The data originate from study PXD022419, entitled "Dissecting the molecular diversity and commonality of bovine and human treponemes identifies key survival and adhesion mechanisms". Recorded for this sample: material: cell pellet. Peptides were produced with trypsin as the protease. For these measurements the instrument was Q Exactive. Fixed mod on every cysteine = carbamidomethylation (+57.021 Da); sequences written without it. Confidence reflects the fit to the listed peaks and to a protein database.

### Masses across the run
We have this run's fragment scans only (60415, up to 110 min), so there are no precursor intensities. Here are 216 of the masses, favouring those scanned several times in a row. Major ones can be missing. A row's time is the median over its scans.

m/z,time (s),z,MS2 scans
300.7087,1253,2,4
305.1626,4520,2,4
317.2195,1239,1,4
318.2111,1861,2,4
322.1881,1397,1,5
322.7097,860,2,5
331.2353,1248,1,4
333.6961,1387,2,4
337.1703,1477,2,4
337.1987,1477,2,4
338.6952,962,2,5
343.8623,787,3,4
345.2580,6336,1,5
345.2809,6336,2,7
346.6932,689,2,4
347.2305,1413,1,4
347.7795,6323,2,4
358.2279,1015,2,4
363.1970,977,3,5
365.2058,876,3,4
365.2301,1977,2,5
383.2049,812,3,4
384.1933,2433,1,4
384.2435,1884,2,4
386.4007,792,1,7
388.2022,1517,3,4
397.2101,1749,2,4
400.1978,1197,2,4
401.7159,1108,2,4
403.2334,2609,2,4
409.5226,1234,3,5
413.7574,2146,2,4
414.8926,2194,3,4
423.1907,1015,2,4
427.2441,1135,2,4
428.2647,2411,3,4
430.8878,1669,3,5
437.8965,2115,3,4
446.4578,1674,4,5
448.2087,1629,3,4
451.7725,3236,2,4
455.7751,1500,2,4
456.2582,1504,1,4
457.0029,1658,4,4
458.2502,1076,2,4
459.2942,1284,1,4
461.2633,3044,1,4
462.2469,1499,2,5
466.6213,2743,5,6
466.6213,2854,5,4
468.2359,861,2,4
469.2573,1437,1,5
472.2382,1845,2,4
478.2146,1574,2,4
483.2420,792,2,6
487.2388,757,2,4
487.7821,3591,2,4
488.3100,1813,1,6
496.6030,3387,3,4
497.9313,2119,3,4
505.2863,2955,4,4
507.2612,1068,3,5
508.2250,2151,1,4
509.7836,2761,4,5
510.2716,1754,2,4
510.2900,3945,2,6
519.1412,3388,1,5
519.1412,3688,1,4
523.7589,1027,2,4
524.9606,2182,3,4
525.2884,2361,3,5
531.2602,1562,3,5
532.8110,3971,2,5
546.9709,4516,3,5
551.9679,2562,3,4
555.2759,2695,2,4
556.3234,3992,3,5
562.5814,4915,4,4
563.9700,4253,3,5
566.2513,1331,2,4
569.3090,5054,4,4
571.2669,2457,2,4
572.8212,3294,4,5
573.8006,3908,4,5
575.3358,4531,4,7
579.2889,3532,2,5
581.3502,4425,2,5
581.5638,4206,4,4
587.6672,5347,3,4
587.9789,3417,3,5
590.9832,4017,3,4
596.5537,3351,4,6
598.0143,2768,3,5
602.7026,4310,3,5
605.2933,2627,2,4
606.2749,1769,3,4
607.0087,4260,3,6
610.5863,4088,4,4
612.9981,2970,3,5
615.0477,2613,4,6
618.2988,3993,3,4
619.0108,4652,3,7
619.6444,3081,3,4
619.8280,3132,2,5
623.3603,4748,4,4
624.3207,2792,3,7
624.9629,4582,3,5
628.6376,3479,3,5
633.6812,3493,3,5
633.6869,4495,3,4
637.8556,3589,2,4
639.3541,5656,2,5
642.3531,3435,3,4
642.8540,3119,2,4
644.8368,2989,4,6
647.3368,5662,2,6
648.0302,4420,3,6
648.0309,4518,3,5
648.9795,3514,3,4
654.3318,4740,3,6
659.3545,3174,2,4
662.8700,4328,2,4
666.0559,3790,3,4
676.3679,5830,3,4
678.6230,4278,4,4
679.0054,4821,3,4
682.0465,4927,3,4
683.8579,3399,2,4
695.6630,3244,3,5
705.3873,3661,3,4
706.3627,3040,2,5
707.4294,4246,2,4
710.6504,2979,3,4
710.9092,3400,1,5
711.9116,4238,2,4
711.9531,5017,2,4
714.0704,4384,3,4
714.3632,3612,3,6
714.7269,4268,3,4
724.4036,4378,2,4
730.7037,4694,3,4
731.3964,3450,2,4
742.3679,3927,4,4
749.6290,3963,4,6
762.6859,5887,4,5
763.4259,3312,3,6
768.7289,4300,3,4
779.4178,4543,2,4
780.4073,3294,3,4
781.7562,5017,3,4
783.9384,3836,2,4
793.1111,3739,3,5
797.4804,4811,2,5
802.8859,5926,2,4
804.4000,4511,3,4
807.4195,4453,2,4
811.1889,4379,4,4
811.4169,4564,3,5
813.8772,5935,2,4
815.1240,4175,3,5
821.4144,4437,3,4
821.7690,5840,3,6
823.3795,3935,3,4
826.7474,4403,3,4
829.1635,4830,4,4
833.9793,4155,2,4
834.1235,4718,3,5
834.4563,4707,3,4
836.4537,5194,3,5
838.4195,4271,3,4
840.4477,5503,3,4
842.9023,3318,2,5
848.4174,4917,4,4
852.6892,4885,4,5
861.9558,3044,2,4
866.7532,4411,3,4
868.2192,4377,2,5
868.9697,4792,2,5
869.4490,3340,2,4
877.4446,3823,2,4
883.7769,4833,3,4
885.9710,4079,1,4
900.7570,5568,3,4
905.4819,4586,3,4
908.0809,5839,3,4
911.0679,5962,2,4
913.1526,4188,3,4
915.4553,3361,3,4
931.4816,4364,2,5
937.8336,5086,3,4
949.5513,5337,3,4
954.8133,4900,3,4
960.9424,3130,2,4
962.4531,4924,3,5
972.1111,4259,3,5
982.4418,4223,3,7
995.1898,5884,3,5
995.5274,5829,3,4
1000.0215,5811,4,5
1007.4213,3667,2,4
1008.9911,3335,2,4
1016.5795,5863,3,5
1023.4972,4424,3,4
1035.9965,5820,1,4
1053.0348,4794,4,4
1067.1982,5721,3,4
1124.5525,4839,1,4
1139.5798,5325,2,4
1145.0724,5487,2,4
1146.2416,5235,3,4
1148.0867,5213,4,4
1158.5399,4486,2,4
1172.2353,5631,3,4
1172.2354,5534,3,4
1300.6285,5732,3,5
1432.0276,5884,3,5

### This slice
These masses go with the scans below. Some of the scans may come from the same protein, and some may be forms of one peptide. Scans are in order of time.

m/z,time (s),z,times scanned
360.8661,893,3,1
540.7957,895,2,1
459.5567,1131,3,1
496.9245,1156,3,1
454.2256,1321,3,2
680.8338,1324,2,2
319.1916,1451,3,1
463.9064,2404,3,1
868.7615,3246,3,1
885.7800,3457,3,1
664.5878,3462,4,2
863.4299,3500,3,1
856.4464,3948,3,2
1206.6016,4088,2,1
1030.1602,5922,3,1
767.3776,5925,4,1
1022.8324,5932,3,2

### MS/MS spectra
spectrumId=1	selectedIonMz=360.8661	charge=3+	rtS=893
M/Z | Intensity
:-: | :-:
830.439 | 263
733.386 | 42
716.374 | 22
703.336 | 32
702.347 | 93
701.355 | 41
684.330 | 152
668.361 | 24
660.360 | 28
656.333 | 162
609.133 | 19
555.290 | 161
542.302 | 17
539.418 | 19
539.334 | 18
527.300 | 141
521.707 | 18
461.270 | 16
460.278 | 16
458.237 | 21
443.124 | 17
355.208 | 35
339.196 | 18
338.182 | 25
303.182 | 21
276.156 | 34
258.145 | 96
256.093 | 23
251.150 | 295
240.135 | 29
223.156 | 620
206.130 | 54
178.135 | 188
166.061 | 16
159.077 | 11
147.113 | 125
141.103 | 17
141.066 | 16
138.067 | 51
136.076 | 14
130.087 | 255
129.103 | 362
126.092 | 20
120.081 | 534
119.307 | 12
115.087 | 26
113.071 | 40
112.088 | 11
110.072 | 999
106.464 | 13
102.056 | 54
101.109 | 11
Top candidate: HLPTRAEEK
How sure: near certain, 99%
Labelled peaks: y1+ 147.113 | y2+ 276.156 | y6+ 733.386 | y7+ 830.439 | b2+ 251.150 | b5++ 303.182 | y1-H2O+ 129.103 | y1-NH3+ 130.087 | y2-H2O+ 258.145 | a2+ 223.156 | internal PTR 355.208 | internal TRAE 458.237 | internal PTRAE 555.290 | internal PTRAEE 684.330 | immonium E 102.056 | immonium H 110.072 | immonium R-NH3 112.088

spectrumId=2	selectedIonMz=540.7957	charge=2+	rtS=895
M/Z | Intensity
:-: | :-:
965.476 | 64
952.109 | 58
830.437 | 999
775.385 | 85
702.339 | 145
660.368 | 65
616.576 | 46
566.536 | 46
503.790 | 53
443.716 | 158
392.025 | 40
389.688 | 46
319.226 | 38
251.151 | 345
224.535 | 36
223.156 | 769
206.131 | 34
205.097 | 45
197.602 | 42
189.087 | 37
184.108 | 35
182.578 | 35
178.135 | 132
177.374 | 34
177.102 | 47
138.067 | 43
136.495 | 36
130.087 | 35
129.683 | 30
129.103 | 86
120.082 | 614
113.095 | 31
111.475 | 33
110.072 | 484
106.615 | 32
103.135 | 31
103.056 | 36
Top candidate: HLPTRAEEK
How sure: toss-up, 60%
Labelled peaks: y7+ 830.437 | b2+ 251.151 | y1-H2O+ 129.103 | y1-NH3+ 130.087 | a2+ 223.156 | immonium H 110.072

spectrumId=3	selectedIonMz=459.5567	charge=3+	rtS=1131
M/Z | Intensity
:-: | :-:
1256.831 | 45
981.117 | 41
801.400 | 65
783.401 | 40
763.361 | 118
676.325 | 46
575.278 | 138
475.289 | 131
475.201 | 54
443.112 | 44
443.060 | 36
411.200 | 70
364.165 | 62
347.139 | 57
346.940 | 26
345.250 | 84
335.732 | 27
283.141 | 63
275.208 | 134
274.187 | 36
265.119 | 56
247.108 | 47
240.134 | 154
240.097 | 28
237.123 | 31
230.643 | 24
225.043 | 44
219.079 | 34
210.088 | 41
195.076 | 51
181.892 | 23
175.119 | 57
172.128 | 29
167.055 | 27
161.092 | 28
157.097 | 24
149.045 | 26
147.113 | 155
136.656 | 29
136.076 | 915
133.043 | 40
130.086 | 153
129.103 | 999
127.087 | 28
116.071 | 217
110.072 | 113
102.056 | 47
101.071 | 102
Top candidate: M[+15.9949]AQQYTYAEKK
How sure: near certain, 99%
Labelled peaks: y1+ 147.113 | y2+ 275.208 | y4+ 475.289 | b2+ 219.079 | b3+ 347.139 | b4+ 475.201 | y1-H2O+ 129.103 | y1-NH3+ 130.086 | b3-CH4SO+ 283.141 | b4-CH4SO+ 411.200 | immonium Q 101.071 | immonium E 102.056 | immonium Y 136.076

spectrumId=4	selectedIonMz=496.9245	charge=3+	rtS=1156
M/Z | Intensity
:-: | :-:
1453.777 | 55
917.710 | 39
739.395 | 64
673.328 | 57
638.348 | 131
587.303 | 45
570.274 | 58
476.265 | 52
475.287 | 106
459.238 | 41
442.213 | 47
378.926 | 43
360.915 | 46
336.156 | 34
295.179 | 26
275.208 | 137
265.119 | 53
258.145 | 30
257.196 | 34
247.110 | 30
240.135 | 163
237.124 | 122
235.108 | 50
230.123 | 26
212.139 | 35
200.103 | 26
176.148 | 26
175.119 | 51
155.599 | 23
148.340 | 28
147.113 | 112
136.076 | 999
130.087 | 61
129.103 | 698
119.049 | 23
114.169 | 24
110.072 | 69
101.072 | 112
Compared with scan 3, the neutral mass is about 112.10 Da heavier. Shared peaks include scan 3's y1+, y2+ and y4+. Moved by the same mass: scan 3's b3+ to 459.238 (b4+ here), b4+ to 587.303 (b5+ here).
Top candidate: KMAQQYTYAEKK
How sure: near certain, 99%
Labelled peaks: y1+ 147.113 | y2+ 275.208 | y4+ 475.287 | y5+ 638.348 | y6+ 739.395 | b4+ 459.238 | b4++ 230.123 | b5+ 587.303 | y1-H2O+ 129.103 | y1-NH3+ 130.087 | y2-H2O+ 257.196 | b4-NH3+ 442.213 | b5-NH3+ 570.274 | internal AQ 200.103 | internal YA 235.108 | internal YT-CO 237.124 | internal EK-H2O 240.135 | internal YT-H2O 247.110 | internal EK 258.145 | internal YT 265.119 | internal TYA 336.156 | immonium Q 101.072 | immonium Y 136.076

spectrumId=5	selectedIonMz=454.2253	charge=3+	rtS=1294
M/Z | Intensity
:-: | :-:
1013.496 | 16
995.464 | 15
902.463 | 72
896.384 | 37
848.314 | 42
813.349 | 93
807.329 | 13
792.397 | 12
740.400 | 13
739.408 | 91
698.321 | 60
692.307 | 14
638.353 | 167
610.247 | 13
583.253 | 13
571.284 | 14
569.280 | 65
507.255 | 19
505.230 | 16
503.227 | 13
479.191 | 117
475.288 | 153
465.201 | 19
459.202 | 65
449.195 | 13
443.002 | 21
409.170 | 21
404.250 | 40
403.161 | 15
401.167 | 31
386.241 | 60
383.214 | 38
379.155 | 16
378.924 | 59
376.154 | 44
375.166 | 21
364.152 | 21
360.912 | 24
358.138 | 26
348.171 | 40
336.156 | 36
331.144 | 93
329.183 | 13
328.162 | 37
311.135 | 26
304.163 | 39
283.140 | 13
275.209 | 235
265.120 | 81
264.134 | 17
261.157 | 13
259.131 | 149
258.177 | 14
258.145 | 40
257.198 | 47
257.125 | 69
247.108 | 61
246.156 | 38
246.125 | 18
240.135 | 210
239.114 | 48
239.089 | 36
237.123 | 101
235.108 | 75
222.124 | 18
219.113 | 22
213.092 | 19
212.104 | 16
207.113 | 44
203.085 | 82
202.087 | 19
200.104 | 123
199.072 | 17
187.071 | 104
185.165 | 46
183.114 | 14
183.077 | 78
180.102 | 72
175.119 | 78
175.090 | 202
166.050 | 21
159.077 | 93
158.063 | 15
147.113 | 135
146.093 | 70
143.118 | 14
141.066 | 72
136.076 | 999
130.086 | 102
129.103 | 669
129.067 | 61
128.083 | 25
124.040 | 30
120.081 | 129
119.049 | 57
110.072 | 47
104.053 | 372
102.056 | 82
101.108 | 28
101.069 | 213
Compared with scan 3, this peptide measures about 15.99 Da lighter. The peaks in common include scan 3's y1+, y2+ and y4+. Moved by the same mass: that scan's b2+ to 203.085, b3+ to 331.144, b4+ to 459.202.
Top candidate: MAQQYTYAEKK
How sure: near certain, 99%
Labelled peaks: y1+ 147.113 | y2+ 275.209 | y3+ 404.250 | y4+ 475.288 | y5+ 638.353 | y7+ 902.463 | b2+ 203.085 | b3+ 331.144 | b4+ 459.202 | y1-H2O+ 129.103 | y1-NH3+ 130.086 | y2-H2O+ 257.198 | y3-H2O+ 386.241 | y8-NH3+ 1013.496 | y8-NH3++ 507.255 | y9-NH3++ 571.284 | a2+ 175.090 | internal AQQ 328.162 | internal AEK 329.183 | internal TYA 336.156 | internal YAE 364.152 | internal TYAE 465.201 | immonium K 101.108 | immonium E 102.056 | immonium M 104.053 | immonium Y 136.076

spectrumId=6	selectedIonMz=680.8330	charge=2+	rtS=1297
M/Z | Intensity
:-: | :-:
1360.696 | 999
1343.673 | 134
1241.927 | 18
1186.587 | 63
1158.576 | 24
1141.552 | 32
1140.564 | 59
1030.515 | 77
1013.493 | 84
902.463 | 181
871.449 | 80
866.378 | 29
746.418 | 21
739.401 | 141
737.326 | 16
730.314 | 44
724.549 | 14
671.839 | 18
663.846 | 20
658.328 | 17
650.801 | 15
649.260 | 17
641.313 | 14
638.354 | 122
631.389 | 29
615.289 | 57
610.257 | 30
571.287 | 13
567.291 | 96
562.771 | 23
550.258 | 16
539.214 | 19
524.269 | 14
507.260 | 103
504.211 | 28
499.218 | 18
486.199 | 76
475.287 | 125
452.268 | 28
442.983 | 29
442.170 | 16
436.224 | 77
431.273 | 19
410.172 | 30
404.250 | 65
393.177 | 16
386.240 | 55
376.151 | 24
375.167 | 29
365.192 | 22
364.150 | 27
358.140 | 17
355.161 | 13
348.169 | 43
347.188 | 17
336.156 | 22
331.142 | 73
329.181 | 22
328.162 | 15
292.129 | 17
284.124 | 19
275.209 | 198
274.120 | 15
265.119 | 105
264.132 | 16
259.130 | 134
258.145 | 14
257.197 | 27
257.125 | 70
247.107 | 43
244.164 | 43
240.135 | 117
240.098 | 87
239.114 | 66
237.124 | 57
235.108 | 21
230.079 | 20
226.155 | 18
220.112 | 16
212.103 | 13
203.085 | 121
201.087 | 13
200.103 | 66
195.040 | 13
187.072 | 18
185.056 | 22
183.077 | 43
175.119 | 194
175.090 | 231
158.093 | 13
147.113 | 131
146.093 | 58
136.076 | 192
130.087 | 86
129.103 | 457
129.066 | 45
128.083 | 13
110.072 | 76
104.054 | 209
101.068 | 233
Same neutral mass as scan 5, in a different charge state and at about the same time. Shared peaks include scan 5's b2+, b3+, y1+, y2+, y3+, y4+, y5+ and y7+.
Top candidate: MAQQYTYAEKK
How sure: near certain, 99%
Labelled peaks: y1+ 147.113 | y2+ 275.209 | y3+ 404.250 | y4+ 475.287 | y5+ 638.354 | y6+ 739.401 | y7+ 902.463 | y8+ 1030.515 | y9+ 1158.576 | b2+ 203.085 | b3+ 331.142 | y1-H2O+ 129.103 | y1-NH3+ 130.087 | y2-H2O+ 257.197 | y3-H2O+ 386.240 | y8-NH3+ 1013.493 | y8-NH3++ 507.260 | y9-H2O+ 1140.564 | y9-NH3+ 1141.552 | y9-NH3++ 571.287 | b4-NH3+ 442.170 | a2+ 175.090 | prec-H2O++ 671.839 | internal AQQ 328.162 | internal AEK 329.181 | internal TYA 336.156 | internal YAE 364.150 | internal QYT-H2O 375.167 | internal QYT 393.177 | internal YTYA 499.218 | immonium M 104.054 | immonium Y 136.076

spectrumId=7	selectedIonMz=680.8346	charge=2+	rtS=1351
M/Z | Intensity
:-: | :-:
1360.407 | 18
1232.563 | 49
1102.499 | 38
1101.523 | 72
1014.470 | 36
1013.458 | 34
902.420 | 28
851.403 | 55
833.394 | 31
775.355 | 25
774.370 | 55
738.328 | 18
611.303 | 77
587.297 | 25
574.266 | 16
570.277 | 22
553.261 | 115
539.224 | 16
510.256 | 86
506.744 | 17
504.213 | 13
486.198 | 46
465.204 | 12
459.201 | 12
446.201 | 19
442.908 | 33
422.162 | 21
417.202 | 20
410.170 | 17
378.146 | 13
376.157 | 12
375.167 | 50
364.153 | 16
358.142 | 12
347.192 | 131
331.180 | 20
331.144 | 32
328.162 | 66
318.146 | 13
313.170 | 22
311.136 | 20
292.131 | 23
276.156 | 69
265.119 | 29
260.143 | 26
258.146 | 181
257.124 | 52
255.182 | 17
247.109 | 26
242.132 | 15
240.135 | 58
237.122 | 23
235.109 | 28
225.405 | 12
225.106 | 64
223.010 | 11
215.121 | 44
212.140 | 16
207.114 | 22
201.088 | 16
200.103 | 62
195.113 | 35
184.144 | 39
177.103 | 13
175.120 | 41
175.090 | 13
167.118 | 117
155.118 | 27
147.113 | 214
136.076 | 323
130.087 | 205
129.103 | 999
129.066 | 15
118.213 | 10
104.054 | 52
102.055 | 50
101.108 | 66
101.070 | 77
Against scan 4, the neutral mass is about 128.10 Da lighter. The peaks in common include that scan's b5+ and y1+. Moved by the same mass: scan 4's y4+ to 347.192 (y3+ here), y5+ to 510.256 (y4+ here), y6+ to 611.303 (y5+ here).
Top candidate: KMAQQYTYAEK
How sure: near certain, 99%
Labelled peaks: y1+ 147.113 | y2+ 276.156 | y3+ 347.192 | y4+ 510.256 | y5+ 611.303 | y6+ 774.370 | y7+ 902.420 | y9+ 1101.523 | y10+ 1232.563 | b2+ 260.143 | b3+ 331.180 | b5+ 587.297 | b7+ 851.403 | b8+ 1014.470 | y1-H2O+ 129.103 | y1-NH3+ 130.087 | y2-H2O+ 258.146 | y8-NH3+ 1013.458 | y8-H2O++ 506.744 | b2-H2O+ 242.132 | b3-H2O+ 313.170 | b7-H2O+ 833.394 | b7-H2O++ 417.202 | a1+ 101.108 | internal AQ 200.103 | internal AE 201.088 | internal YA-CO 207.114 | internal YA 235.109 | internal YT-CO 237.122 | internal YT-H2O 247.109 | internal QQ 257.124 | internal YT 265.119 | internal QY 292.131 | internal AQQ 328.162 | internal MAQ 331.144 | internal YAE 364.153 | internal MAQQ 459.201 | immonium Q 101.070 | immonium E 102.055 | immonium M 104.054 | immonium Y 136.076

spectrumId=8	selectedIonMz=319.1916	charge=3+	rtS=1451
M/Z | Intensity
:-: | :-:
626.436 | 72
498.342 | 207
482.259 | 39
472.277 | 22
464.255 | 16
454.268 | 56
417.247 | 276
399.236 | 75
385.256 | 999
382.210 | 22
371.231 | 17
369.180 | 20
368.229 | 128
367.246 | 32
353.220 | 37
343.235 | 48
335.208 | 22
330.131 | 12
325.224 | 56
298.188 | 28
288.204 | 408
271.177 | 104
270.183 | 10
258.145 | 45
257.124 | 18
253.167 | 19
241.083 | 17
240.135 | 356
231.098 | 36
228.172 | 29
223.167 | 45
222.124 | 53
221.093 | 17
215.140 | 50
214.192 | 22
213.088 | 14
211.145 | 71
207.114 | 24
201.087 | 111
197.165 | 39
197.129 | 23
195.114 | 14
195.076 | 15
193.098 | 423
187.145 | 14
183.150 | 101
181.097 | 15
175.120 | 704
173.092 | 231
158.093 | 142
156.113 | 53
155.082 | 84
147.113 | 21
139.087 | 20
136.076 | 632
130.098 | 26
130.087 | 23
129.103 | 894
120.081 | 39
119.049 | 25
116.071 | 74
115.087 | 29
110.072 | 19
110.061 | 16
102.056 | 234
Top candidate: AEEKIPLR
How sure: near certain, 99%
Labelled peaks: y1+ 175.120 | y2+ 288.204 | y3+ 385.256 | y4+ 498.342 | y5+ 626.436 | b2+ 201.087 | b3+ 330.131 | y1-NH3+ 158.093 | y2-NH3+ 271.177 | y3-H2O+ 367.246 | y3-NH3+ 368.229 | a2+ 173.092 | internal IP-CO 183.150 | internal IP 211.145 | internal EK-H2O 240.135 | internal EK 258.145 | internal EKI-H2O 353.220 | internal EKI 371.231 | immonium E 102.056

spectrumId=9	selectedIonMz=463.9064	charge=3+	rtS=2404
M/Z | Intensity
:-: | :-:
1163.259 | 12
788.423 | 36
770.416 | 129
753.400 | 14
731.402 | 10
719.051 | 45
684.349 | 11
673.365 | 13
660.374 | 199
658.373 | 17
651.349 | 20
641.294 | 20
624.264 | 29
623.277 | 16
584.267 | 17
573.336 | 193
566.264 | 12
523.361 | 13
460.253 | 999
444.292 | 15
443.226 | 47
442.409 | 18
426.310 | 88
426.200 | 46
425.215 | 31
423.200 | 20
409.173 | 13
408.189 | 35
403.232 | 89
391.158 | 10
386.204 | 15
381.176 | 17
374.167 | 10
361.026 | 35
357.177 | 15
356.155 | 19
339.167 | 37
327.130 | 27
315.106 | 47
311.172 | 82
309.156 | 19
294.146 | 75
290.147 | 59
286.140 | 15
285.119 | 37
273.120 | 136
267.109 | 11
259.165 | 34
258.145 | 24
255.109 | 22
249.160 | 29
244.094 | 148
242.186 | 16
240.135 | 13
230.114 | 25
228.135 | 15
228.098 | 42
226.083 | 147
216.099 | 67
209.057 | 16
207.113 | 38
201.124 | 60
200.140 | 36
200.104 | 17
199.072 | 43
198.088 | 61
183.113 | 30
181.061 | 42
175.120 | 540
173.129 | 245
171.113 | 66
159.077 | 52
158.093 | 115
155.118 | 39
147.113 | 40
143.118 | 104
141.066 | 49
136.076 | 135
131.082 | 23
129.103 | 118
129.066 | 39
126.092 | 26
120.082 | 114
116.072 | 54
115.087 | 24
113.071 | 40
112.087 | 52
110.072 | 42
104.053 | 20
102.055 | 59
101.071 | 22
Top candidate: ENISGTGASIGLDR
How sure: near certain, 99%
Labelled peaks: y1+ 175.120 | y2+ 290.147 | y3+ 403.232 | y4+ 460.253 | y5+ 573.336 | y6+ 660.374 | y7+ 731.402 | y8+ 788.423 | b2+ 244.094 | b3+ 357.177 | y1-NH3+ 158.093 | y2-NH3+ 273.120 | y3-NH3+ 386.204 | y4-NH3+ 443.226 | y8-H2O+ 770.416 | b2-H2O+ 226.083 | b3-H2O+ 339.167 | b4-H2O+ 426.200 | b6-H2O+ 584.267 | b7-H2O+ 641.294 | a1+ 102.055 | a2+ 216.099 | internal GA-CO 101.071 | internal GA 129.066 | internal GT-CO 131.082 | internal GT-H2O 141.066 | internal IG-CO 143.118 | internal GT 159.077 | internal IG 171.113 | internal IS-CO 173.129 | internal IS-H2O 183.113 | internal NI-CO 200.140 | internal IS 201.124 | internal NI 228.135 | internal TGA 230.114 | internal ISG-H2O 240.135 | internal ISG 258.145 | internal GLD 286.140 | immonium R-NH3 112.087

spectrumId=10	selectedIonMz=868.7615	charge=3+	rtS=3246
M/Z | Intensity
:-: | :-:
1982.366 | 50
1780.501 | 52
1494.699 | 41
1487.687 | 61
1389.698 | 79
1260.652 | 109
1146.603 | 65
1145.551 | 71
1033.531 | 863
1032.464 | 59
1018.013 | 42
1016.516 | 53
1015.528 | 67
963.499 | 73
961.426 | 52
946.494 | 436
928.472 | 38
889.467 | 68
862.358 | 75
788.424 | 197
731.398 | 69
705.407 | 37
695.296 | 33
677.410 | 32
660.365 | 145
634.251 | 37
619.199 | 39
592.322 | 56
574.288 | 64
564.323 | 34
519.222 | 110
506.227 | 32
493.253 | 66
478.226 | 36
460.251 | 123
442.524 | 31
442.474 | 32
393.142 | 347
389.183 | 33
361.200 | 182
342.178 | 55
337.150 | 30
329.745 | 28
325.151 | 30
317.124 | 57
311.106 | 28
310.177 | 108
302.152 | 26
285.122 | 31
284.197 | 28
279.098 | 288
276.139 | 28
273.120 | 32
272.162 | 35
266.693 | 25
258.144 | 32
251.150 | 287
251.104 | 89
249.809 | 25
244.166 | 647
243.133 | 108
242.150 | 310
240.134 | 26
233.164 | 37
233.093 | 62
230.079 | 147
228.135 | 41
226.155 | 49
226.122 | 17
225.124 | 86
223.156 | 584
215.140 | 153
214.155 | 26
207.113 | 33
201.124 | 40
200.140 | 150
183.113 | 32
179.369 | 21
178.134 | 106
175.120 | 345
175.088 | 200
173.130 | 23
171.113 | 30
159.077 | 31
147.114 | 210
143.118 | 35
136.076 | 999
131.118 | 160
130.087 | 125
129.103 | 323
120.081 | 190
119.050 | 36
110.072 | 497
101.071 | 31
Compared with scan 9, the neutral mass is about 1214.57 Da heavier. Shared peaks include that scan's y1+, y4+, y6+, y7+ and y8+.
Top candidate: YDNLTGLYM[+15.9949]KENISGTGASIGLDR
How sure: near certain, 99%
Labelled peaks: y1+ 175.120 | y4+ 460.251 | y6+ 660.365 | y7+ 731.398 | y8+ 788.424 | y9+ 889.467 | y10+ 946.494 | y11+ 1033.531 | y12+ 1146.603 | y13+ 1260.652 | y14+ 1389.698 | b2+ 279.098 | b3+ 393.142 | b4+ 506.227 | y2-NH3+ 273.120 | y10-H2O+ 928.472 | y11-H2O+ 1015.528 | y11-NH3+ 1016.516 | a2+ 251.104 | a4+ 478.226 | internal ISG-H2O 240.134 | internal ISG 258.144 | internal LTG 272.162 | internal IGL 284.197 | immonium Y 136.076
Further peaks fit a co-eluting peptide: HIQNVLAVLDDCDPK (2+), giving y1+ 147.114 | y2+ 244.166 | b2+ 251.150 | b4+ 493.253 | y4+ 519.222 | b5+ 592.322 | y5+ 634.251 | b6+ 705.407 | y7+ 862.358 | y8+ 961.426 | y9+ 1032.464 | y10+ 1145.551

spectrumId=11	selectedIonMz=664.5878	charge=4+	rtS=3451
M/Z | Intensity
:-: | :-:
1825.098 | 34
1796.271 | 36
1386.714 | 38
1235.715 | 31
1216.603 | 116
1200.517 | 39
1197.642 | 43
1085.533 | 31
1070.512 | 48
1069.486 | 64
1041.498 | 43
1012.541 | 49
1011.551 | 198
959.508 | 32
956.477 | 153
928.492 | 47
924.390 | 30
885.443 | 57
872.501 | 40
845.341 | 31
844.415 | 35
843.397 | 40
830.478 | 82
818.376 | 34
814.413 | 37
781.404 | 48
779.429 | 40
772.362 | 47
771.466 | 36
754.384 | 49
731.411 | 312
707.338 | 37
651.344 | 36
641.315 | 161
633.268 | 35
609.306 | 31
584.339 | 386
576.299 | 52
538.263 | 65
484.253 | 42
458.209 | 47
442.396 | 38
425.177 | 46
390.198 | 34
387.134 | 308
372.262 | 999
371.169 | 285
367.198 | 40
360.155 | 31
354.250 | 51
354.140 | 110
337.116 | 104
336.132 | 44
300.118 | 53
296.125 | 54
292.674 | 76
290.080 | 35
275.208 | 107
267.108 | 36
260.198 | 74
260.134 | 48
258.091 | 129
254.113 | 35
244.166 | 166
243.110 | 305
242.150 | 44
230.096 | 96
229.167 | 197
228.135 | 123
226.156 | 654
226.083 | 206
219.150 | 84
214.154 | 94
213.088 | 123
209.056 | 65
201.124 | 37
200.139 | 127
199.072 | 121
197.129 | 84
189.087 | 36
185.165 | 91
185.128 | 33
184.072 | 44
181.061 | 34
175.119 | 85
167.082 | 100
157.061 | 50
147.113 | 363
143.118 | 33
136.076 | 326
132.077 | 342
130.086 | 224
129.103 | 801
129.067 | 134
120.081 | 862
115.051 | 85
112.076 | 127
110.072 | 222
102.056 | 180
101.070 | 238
Top candidate: NQQIAAYLTEHGIPCEVFPDPKK
How sure: near certain, 99%
Labelled peaks: y1+ 147.113 | y2+ 275.208 | y3+ 372.262 | y5+ 584.339 | y5++ 292.674 | y6+ 731.411 | y7+ 830.478 | y10+ 1216.603 | y12+ 1386.714 | b2+ 243.110 | b3+ 371.169 | b4+ 484.253 | y1-H2O+ 129.103 | y1-NH3+ 130.086 | y3-H2O+ 354.250 | b2-NH3+ 226.083 | b3-NH3+ 354.140 | b5-NH3+ 538.263 | b6-NH3+ 609.306 | b7-NH3+ 772.362 | b8-NH3+ 885.443 | internal IA 185.128 | internal PD 213.088 | internal QI-CO 214.154 | internal PK 226.156 | internal PC-CO 230.096 | internal QI 242.150 | internal PC 258.091 | internal EH 267.108 | internal CE 290.080 | internal FPD 360.155 | internal PCE 387.134 | internal TEHG 425.177 | internal PCEVF 633.268 | immonium Q 101.070 | immonium E 102.056 | immonium H 110.072 | immonium F 120.081 | immonium Y 136.076

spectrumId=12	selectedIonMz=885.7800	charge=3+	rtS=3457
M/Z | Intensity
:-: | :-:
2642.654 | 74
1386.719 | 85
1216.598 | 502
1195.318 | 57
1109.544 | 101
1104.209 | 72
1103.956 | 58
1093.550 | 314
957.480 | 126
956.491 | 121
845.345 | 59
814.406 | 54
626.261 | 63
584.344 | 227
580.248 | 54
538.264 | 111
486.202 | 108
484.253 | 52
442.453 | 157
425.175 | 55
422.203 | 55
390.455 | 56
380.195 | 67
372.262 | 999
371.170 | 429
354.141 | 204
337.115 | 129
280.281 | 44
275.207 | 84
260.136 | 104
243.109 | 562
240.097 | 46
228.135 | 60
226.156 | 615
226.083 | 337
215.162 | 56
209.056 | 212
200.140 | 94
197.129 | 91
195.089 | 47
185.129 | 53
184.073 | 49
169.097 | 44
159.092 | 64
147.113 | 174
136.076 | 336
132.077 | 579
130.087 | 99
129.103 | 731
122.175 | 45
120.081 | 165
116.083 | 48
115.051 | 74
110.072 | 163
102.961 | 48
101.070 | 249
The same neutral mass as scan 11, at another charge and at about the same time. The peaks in common include scan 11's b3+, b4+, y1+, y2+, y3+, y5+, y10+ and y12+.
Top candidate: NQQIAAYLTEHGIPCEVFPDPKK
How sure: very likely, 90%
Labelled peaks: y1+ 147.113 | y2+ 275.207 | y3+ 372.262 | y5+ 584.344 | y10+ 1216.598 | y12+ 1386.719 | b2+ 243.109 | b3+ 371.170 | b4+ 484.253 | y1-H2O+ 129.103 | y1-NH3+ 130.087 | b2-NH3+ 226.083 | b3-NH3+ 354.141 | b5-NH3+ 538.264 | internal IA 185.129 | internal HG 195.089 | internal PK 226.156 | internal PCEV 486.202 | immonium Q 101.070 | immonium H 110.072 | immonium F 120.081 | immonium Y 136.076

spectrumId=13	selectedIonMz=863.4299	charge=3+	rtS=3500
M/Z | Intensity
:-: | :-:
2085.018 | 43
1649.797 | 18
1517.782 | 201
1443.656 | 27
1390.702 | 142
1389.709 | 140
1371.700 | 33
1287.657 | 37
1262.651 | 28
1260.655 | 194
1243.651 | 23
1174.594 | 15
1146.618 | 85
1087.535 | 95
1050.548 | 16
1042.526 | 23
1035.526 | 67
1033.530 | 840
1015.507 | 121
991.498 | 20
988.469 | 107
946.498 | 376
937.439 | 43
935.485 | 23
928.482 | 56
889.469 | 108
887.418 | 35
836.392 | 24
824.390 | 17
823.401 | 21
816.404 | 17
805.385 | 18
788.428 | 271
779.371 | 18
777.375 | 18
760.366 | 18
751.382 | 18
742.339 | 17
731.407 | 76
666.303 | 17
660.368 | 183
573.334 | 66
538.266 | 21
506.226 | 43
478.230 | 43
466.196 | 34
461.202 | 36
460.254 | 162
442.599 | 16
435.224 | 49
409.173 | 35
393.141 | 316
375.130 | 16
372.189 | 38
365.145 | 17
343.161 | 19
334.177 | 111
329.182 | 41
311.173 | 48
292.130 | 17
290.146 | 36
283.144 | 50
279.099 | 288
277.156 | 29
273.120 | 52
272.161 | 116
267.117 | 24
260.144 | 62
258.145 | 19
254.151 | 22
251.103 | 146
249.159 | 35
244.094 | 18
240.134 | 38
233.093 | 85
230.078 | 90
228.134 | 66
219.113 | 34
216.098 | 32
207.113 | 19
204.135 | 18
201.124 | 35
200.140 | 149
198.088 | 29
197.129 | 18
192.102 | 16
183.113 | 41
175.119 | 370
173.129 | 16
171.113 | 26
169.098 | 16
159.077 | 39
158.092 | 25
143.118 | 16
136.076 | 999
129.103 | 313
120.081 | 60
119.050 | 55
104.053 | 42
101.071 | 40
Compared with scan 10, this peptide measures about 15.99 Da lighter. Shared peaks include that scan's y7+, y8+, y9+, y10+, y11+, y12+, y13+ and y14+.
Top candidate: YDNLTGLYMKENISGTGASIGLDR
How sure: near certain, 99%
Labelled peaks: y1+ 175.119 | y2+ 290.146 | y4+ 460.254 | y5+ 573.334 | y6+ 660.368 | y7+ 731.407 | y8+ 788.428 | y9+ 889.469 | y10+ 946.498 | y11+ 1033.530 | y12+ 1146.618 | y13+ 1260.655 | y14+ 1389.709 | y15+ 1517.782 | y19++ 991.498 | b2+ 279.099 | b3+ 393.141 | b4+ 506.226 | b7+ 777.375 | y1-NH3+ 158.092 | y2-NH3+ 273.120 | y10-H2O+ 928.482 | y14-H2O+ 1371.700 | y16-NH3++ 816.404 | b3-H2O+ 375.130 | a2+ 251.103 | a3+ 365.145 | a4+ 478.230 | internal GL-CO 143.118 | internal TG 159.077 | internal GL 171.113 | internal IS-CO 173.129 | internal IS-H2O 183.113 | internal GTG-H2O 198.088 | internal NL-CO 200.140 | internal IS 201.124 | internal GTG 216.098 | internal NL 228.134 | internal DN 230.078 | internal KE-H2O 240.134 | internal EN 244.094 | internal LY-CO 249.159 | internal LTG-H2O 254.151 | internal KE 258.145 | internal MK 260.144 | internal LTG 272.161 | internal LY 277.156 | internal NLT-H2O 311.173 | internal NLT 329.182 | internal GLY 334.177 | internal DNL 343.161 | internal KEN 372.189 | internal TGLY 435.224 | immonium M 104.053 | immonium Y 136.076 | y14+ iso1 1390.702

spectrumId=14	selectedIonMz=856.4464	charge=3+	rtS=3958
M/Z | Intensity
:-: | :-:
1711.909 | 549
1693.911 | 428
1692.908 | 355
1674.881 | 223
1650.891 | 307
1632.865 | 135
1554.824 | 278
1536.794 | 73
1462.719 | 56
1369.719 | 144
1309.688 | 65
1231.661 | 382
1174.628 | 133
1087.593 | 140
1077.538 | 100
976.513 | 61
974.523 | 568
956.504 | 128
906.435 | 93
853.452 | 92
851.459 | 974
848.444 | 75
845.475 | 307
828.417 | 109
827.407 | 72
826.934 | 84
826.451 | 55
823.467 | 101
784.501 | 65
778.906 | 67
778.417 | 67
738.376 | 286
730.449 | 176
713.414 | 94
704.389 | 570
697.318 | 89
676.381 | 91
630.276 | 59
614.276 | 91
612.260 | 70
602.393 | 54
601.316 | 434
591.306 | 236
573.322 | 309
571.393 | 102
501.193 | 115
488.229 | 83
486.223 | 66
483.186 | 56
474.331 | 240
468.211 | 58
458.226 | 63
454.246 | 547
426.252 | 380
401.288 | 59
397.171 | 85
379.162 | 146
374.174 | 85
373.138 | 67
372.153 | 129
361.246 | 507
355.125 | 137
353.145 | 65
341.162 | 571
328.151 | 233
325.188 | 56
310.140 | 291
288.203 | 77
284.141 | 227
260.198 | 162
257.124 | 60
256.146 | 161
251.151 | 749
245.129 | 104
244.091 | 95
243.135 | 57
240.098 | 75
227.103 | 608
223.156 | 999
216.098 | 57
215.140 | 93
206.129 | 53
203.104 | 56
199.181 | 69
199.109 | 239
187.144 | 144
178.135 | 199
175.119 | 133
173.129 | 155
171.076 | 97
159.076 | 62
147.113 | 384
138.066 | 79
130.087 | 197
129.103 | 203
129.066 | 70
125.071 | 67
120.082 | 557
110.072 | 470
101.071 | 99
Top candidate: HIPWGIFPETSAGSIEDQQITLK
How sure: near certain, 99%
Labelled peaks: y1+ 147.113 | y2+ 260.198 | y3+ 361.246 | y4+ 474.331 | y5+ 602.393 | y6+ 730.449 | y7+ 845.475 | y8+ 974.523 | y9+ 1087.593 | y10+ 1174.628 | y11+ 1231.661 | b2+ 251.151 | b5+ 591.306 | b6+ 704.389 | b7+ 851.459 | y1-H2O+ 129.103 | y1-NH3+ 130.087 | y6-NH3+ 713.414 | y8-H2O+ 956.504 | b14-H2O+ 1462.719 | a2+ 223.156 | a7+ 823.467 | internal AG 129.066 | internal SA 159.076 | internal IT-CO 187.144 | internal PE-CO 199.109 | internal IT 215.140 | internal SAG 216.098 | internal PE 227.103 | internal IE 243.135 | internal DQ 244.091 | internal FP 245.129 | internal PW-CO 256.146 | internal QQ 257.124 | internal PW 284.141 | internal PET-H2O 310.140 | internal PET 328.151 | internal PWG 341.162 | internal EDQ-H2O 355.125 | internal DQQ 372.153 | internal EDQ 373.138 | internal FPE 374.174 | internal IPWG 454.246 | internal IEDQ 486.223 | internal EDQQ 501.193 | internal PWGIF 601.316 | immonium Q 101.071 | immonium H 110.072 | immonium F 120.082

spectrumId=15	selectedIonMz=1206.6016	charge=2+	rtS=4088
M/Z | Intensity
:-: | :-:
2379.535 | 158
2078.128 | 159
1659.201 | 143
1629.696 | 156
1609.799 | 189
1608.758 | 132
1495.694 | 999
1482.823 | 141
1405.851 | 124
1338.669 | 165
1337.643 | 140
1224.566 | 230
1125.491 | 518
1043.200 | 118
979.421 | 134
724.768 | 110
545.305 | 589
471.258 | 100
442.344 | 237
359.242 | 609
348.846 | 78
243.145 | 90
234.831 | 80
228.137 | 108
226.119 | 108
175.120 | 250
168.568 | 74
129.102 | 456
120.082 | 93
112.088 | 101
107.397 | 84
Top candidate: INKDEGFISALVFCTGDADIAR
How sure: very likely, 90%
Labelled peaks: y1+ 175.120 | y3+ 359.242 | y5+ 545.305 | y10+ 1125.491 | y11+ 1224.566 | y12+ 1337.643 | y14+ 1495.694 | b2+ 228.137 | b4+ 471.258 | internal NK 243.145 | immonium R-NH3 112.088 | immonium F 120.082

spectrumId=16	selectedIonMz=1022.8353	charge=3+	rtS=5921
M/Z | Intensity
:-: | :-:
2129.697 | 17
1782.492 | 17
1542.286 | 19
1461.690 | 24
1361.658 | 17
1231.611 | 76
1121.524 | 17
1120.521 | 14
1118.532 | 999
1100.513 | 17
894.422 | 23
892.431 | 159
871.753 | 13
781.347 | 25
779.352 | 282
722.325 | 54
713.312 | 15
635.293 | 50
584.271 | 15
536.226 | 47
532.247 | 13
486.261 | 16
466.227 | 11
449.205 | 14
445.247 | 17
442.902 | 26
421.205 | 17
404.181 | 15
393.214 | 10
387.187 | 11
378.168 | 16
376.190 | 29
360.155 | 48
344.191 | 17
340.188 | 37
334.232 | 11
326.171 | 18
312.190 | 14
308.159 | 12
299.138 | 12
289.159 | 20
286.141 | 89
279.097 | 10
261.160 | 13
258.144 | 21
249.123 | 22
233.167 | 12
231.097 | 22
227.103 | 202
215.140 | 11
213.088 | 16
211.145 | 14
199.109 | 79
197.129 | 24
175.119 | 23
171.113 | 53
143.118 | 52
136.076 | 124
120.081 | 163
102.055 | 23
Top candidate: GLDYYTGVVFETFLTELPEIGSVCSGGR
How sure: near certain, 99%
Labelled peaks: y1+ 175.119 | y3+ 289.159 | y4+ 376.190 | y5+ 536.226 | y6+ 635.293 | y7+ 722.325 | y8+ 779.352 | y9+ 892.431 | y11+ 1118.532 | y12+ 1231.611 | y14+ 1461.690 | b2+ 171.113 | b3+ 286.141 | b4+ 449.205 | b6+ 713.312 | y11-H2O+ 1100.513 | a2+ 143.118 | a3+ 258.144 | a4+ 421.205 | internal LT-H2O 197.129 | internal PE-CO 199.109 | internal LP 211.145 | internal ET-H2O 213.088 | internal LT 215.140 | internal PE 227.103 | internal ET 231.097 | internal FL-CO 233.167 | internal TF 249.123 | internal FL 261.160 | internal DY 279.097 | internal ELP 340.188 | internal FET-H2O 360.155 | internal FET 378.168 | internal EIGS 387.187 | immonium E 102.055 | immonium F 120.081 | immonium Y 136.076

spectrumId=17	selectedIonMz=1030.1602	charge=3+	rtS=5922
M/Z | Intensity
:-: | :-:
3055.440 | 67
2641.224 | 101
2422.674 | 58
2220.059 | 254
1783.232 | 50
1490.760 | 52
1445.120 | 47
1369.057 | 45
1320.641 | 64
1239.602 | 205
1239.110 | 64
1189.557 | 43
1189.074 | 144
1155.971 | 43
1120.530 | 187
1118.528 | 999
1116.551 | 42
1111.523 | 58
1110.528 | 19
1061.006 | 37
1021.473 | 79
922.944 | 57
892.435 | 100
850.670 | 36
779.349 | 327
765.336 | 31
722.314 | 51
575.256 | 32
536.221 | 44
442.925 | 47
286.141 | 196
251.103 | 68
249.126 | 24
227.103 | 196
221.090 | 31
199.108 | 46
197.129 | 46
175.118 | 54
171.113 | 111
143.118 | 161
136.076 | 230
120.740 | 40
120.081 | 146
Against scan 16, this peptide measures about 21.97 Da heavier. Shared peaks include that scan's b2+, b3+, y1+, y5+, y7+, y8+, y9+ and y11+.
Top candidate: GLDYYTGVVFETFLTELPEIGSVCSGGR with a sodium ion in place of a proton (+21.982 Da) (unlocalised)
How sure: very likely, 90%
Labelled peaks: y1+ 175.118 | y5+ 536.221 | y7+ 722.314 | y8+ 779.349 | y9+ 892.435 | y10+ 1021.473 | y11+ 1118.528 | y17++ 922.944 | y19++ 1061.006 | y20+ 2220.059 | y20++ 1110.528 | y23++ 1239.110 | y24++ 1320.641 | b2+ 171.113 | b3+ 286.141 | a2+ 143.118 | internal PE-CO 199.108 | internal PE 227.103 | internal TF 249.126 | immonium F 120.081 | immonium Y 136.076

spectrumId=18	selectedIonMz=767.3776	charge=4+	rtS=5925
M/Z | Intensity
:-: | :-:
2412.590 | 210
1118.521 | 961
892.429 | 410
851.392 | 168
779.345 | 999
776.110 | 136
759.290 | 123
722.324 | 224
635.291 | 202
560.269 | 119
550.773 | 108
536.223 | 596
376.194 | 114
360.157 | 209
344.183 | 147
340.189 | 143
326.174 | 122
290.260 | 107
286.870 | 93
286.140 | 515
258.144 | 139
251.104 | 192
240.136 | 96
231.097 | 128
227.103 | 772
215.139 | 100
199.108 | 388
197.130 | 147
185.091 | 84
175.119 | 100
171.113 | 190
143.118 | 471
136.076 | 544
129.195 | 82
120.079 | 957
Same neutral mass as scan 16, at another charge and at about the same time. Recurring here: that scan's y1+, y4+, y5+, y6+, y7+, y8+, y9+ and y11+.
Top candidate: GLDYYTGVVFETFLTELPEIGSVCSGGR
How sure: very likely, 90%
Labelled peaks: y1+ 175.119 | y4+ 376.194 | y5+ 536.223 | y6+ 635.291 | y7+ 722.324 | y8+ 779.345 | y9+ 892.429 | y11+ 1118.521 | b2+ 171.113 | b3+ 286.140 | b8-H2O+ 851.392 | a2+ 143.118 | a3+ 258.144 | internal LT-H2O 197.130 | internal PE-CO 199.108 | internal LT 215.139 | internal PE 227.103 | internal ET 231.097 | internal ELP 340.189 | internal LTE 344.183 | immonium F 120.079 | immonium Y 136.076

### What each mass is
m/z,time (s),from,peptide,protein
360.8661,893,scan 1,HLPTRAEEK,hisS
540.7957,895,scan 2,HLPTRAEEK (uncertain),"hisS, if the peptide is right"
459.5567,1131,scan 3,M[+15.9949]AQQYTYAEKK,hisS
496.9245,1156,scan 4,KMAQQYTYAEKK,hisS
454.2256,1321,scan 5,MAQQYTYAEKK,hisS
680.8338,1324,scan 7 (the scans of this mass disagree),KMAQQYTYAEK,hisS
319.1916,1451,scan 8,AEEKIPLR,hisS
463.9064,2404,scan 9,ENISGTGASIGLDR,hisS
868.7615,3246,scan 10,YDNLTGLYM[+15.9949]KENISGTGASIGLDR,hisS
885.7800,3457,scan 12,NQQIAAYLTEHGIPCEVFPDPKK,hisS
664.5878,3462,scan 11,NQQIAAYLTEHGIPCEVFPDPKK,hisS
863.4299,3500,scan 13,YDNLTGLYMKENISGTGASIGLDR,hisS
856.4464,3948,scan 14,HIPWGIFPETSAGSIEDQQITLK,hisS
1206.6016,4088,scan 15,INKDEGFISALVFCTGDADIAR,hisS
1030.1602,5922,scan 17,"GLDYYTGVVFETFLTELPEIGSVCSGGR and a sodium ion in place of a proton (+21.982 Da), position not fixed by the fragments",hisS
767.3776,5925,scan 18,GLDYYTGVVFETFLTELPEIGSVCSGGR,hisS
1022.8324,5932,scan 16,GLDYYTGVVFETFLTELPEIGSVCSGGR,hisS

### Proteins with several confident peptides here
- Scans 1, 3, 4, 5, 6, 7, 8, 9, 10, 11, 12, 13, 14, 15, 16, 17 and 18: 11 peptides of Histidine--tRNA ligase (hisS, A0AAE6M688, Treponema phagedenis). These scans cover residues 278-329 and 340-431 of its 442 residues. Scan 2 may belong here too.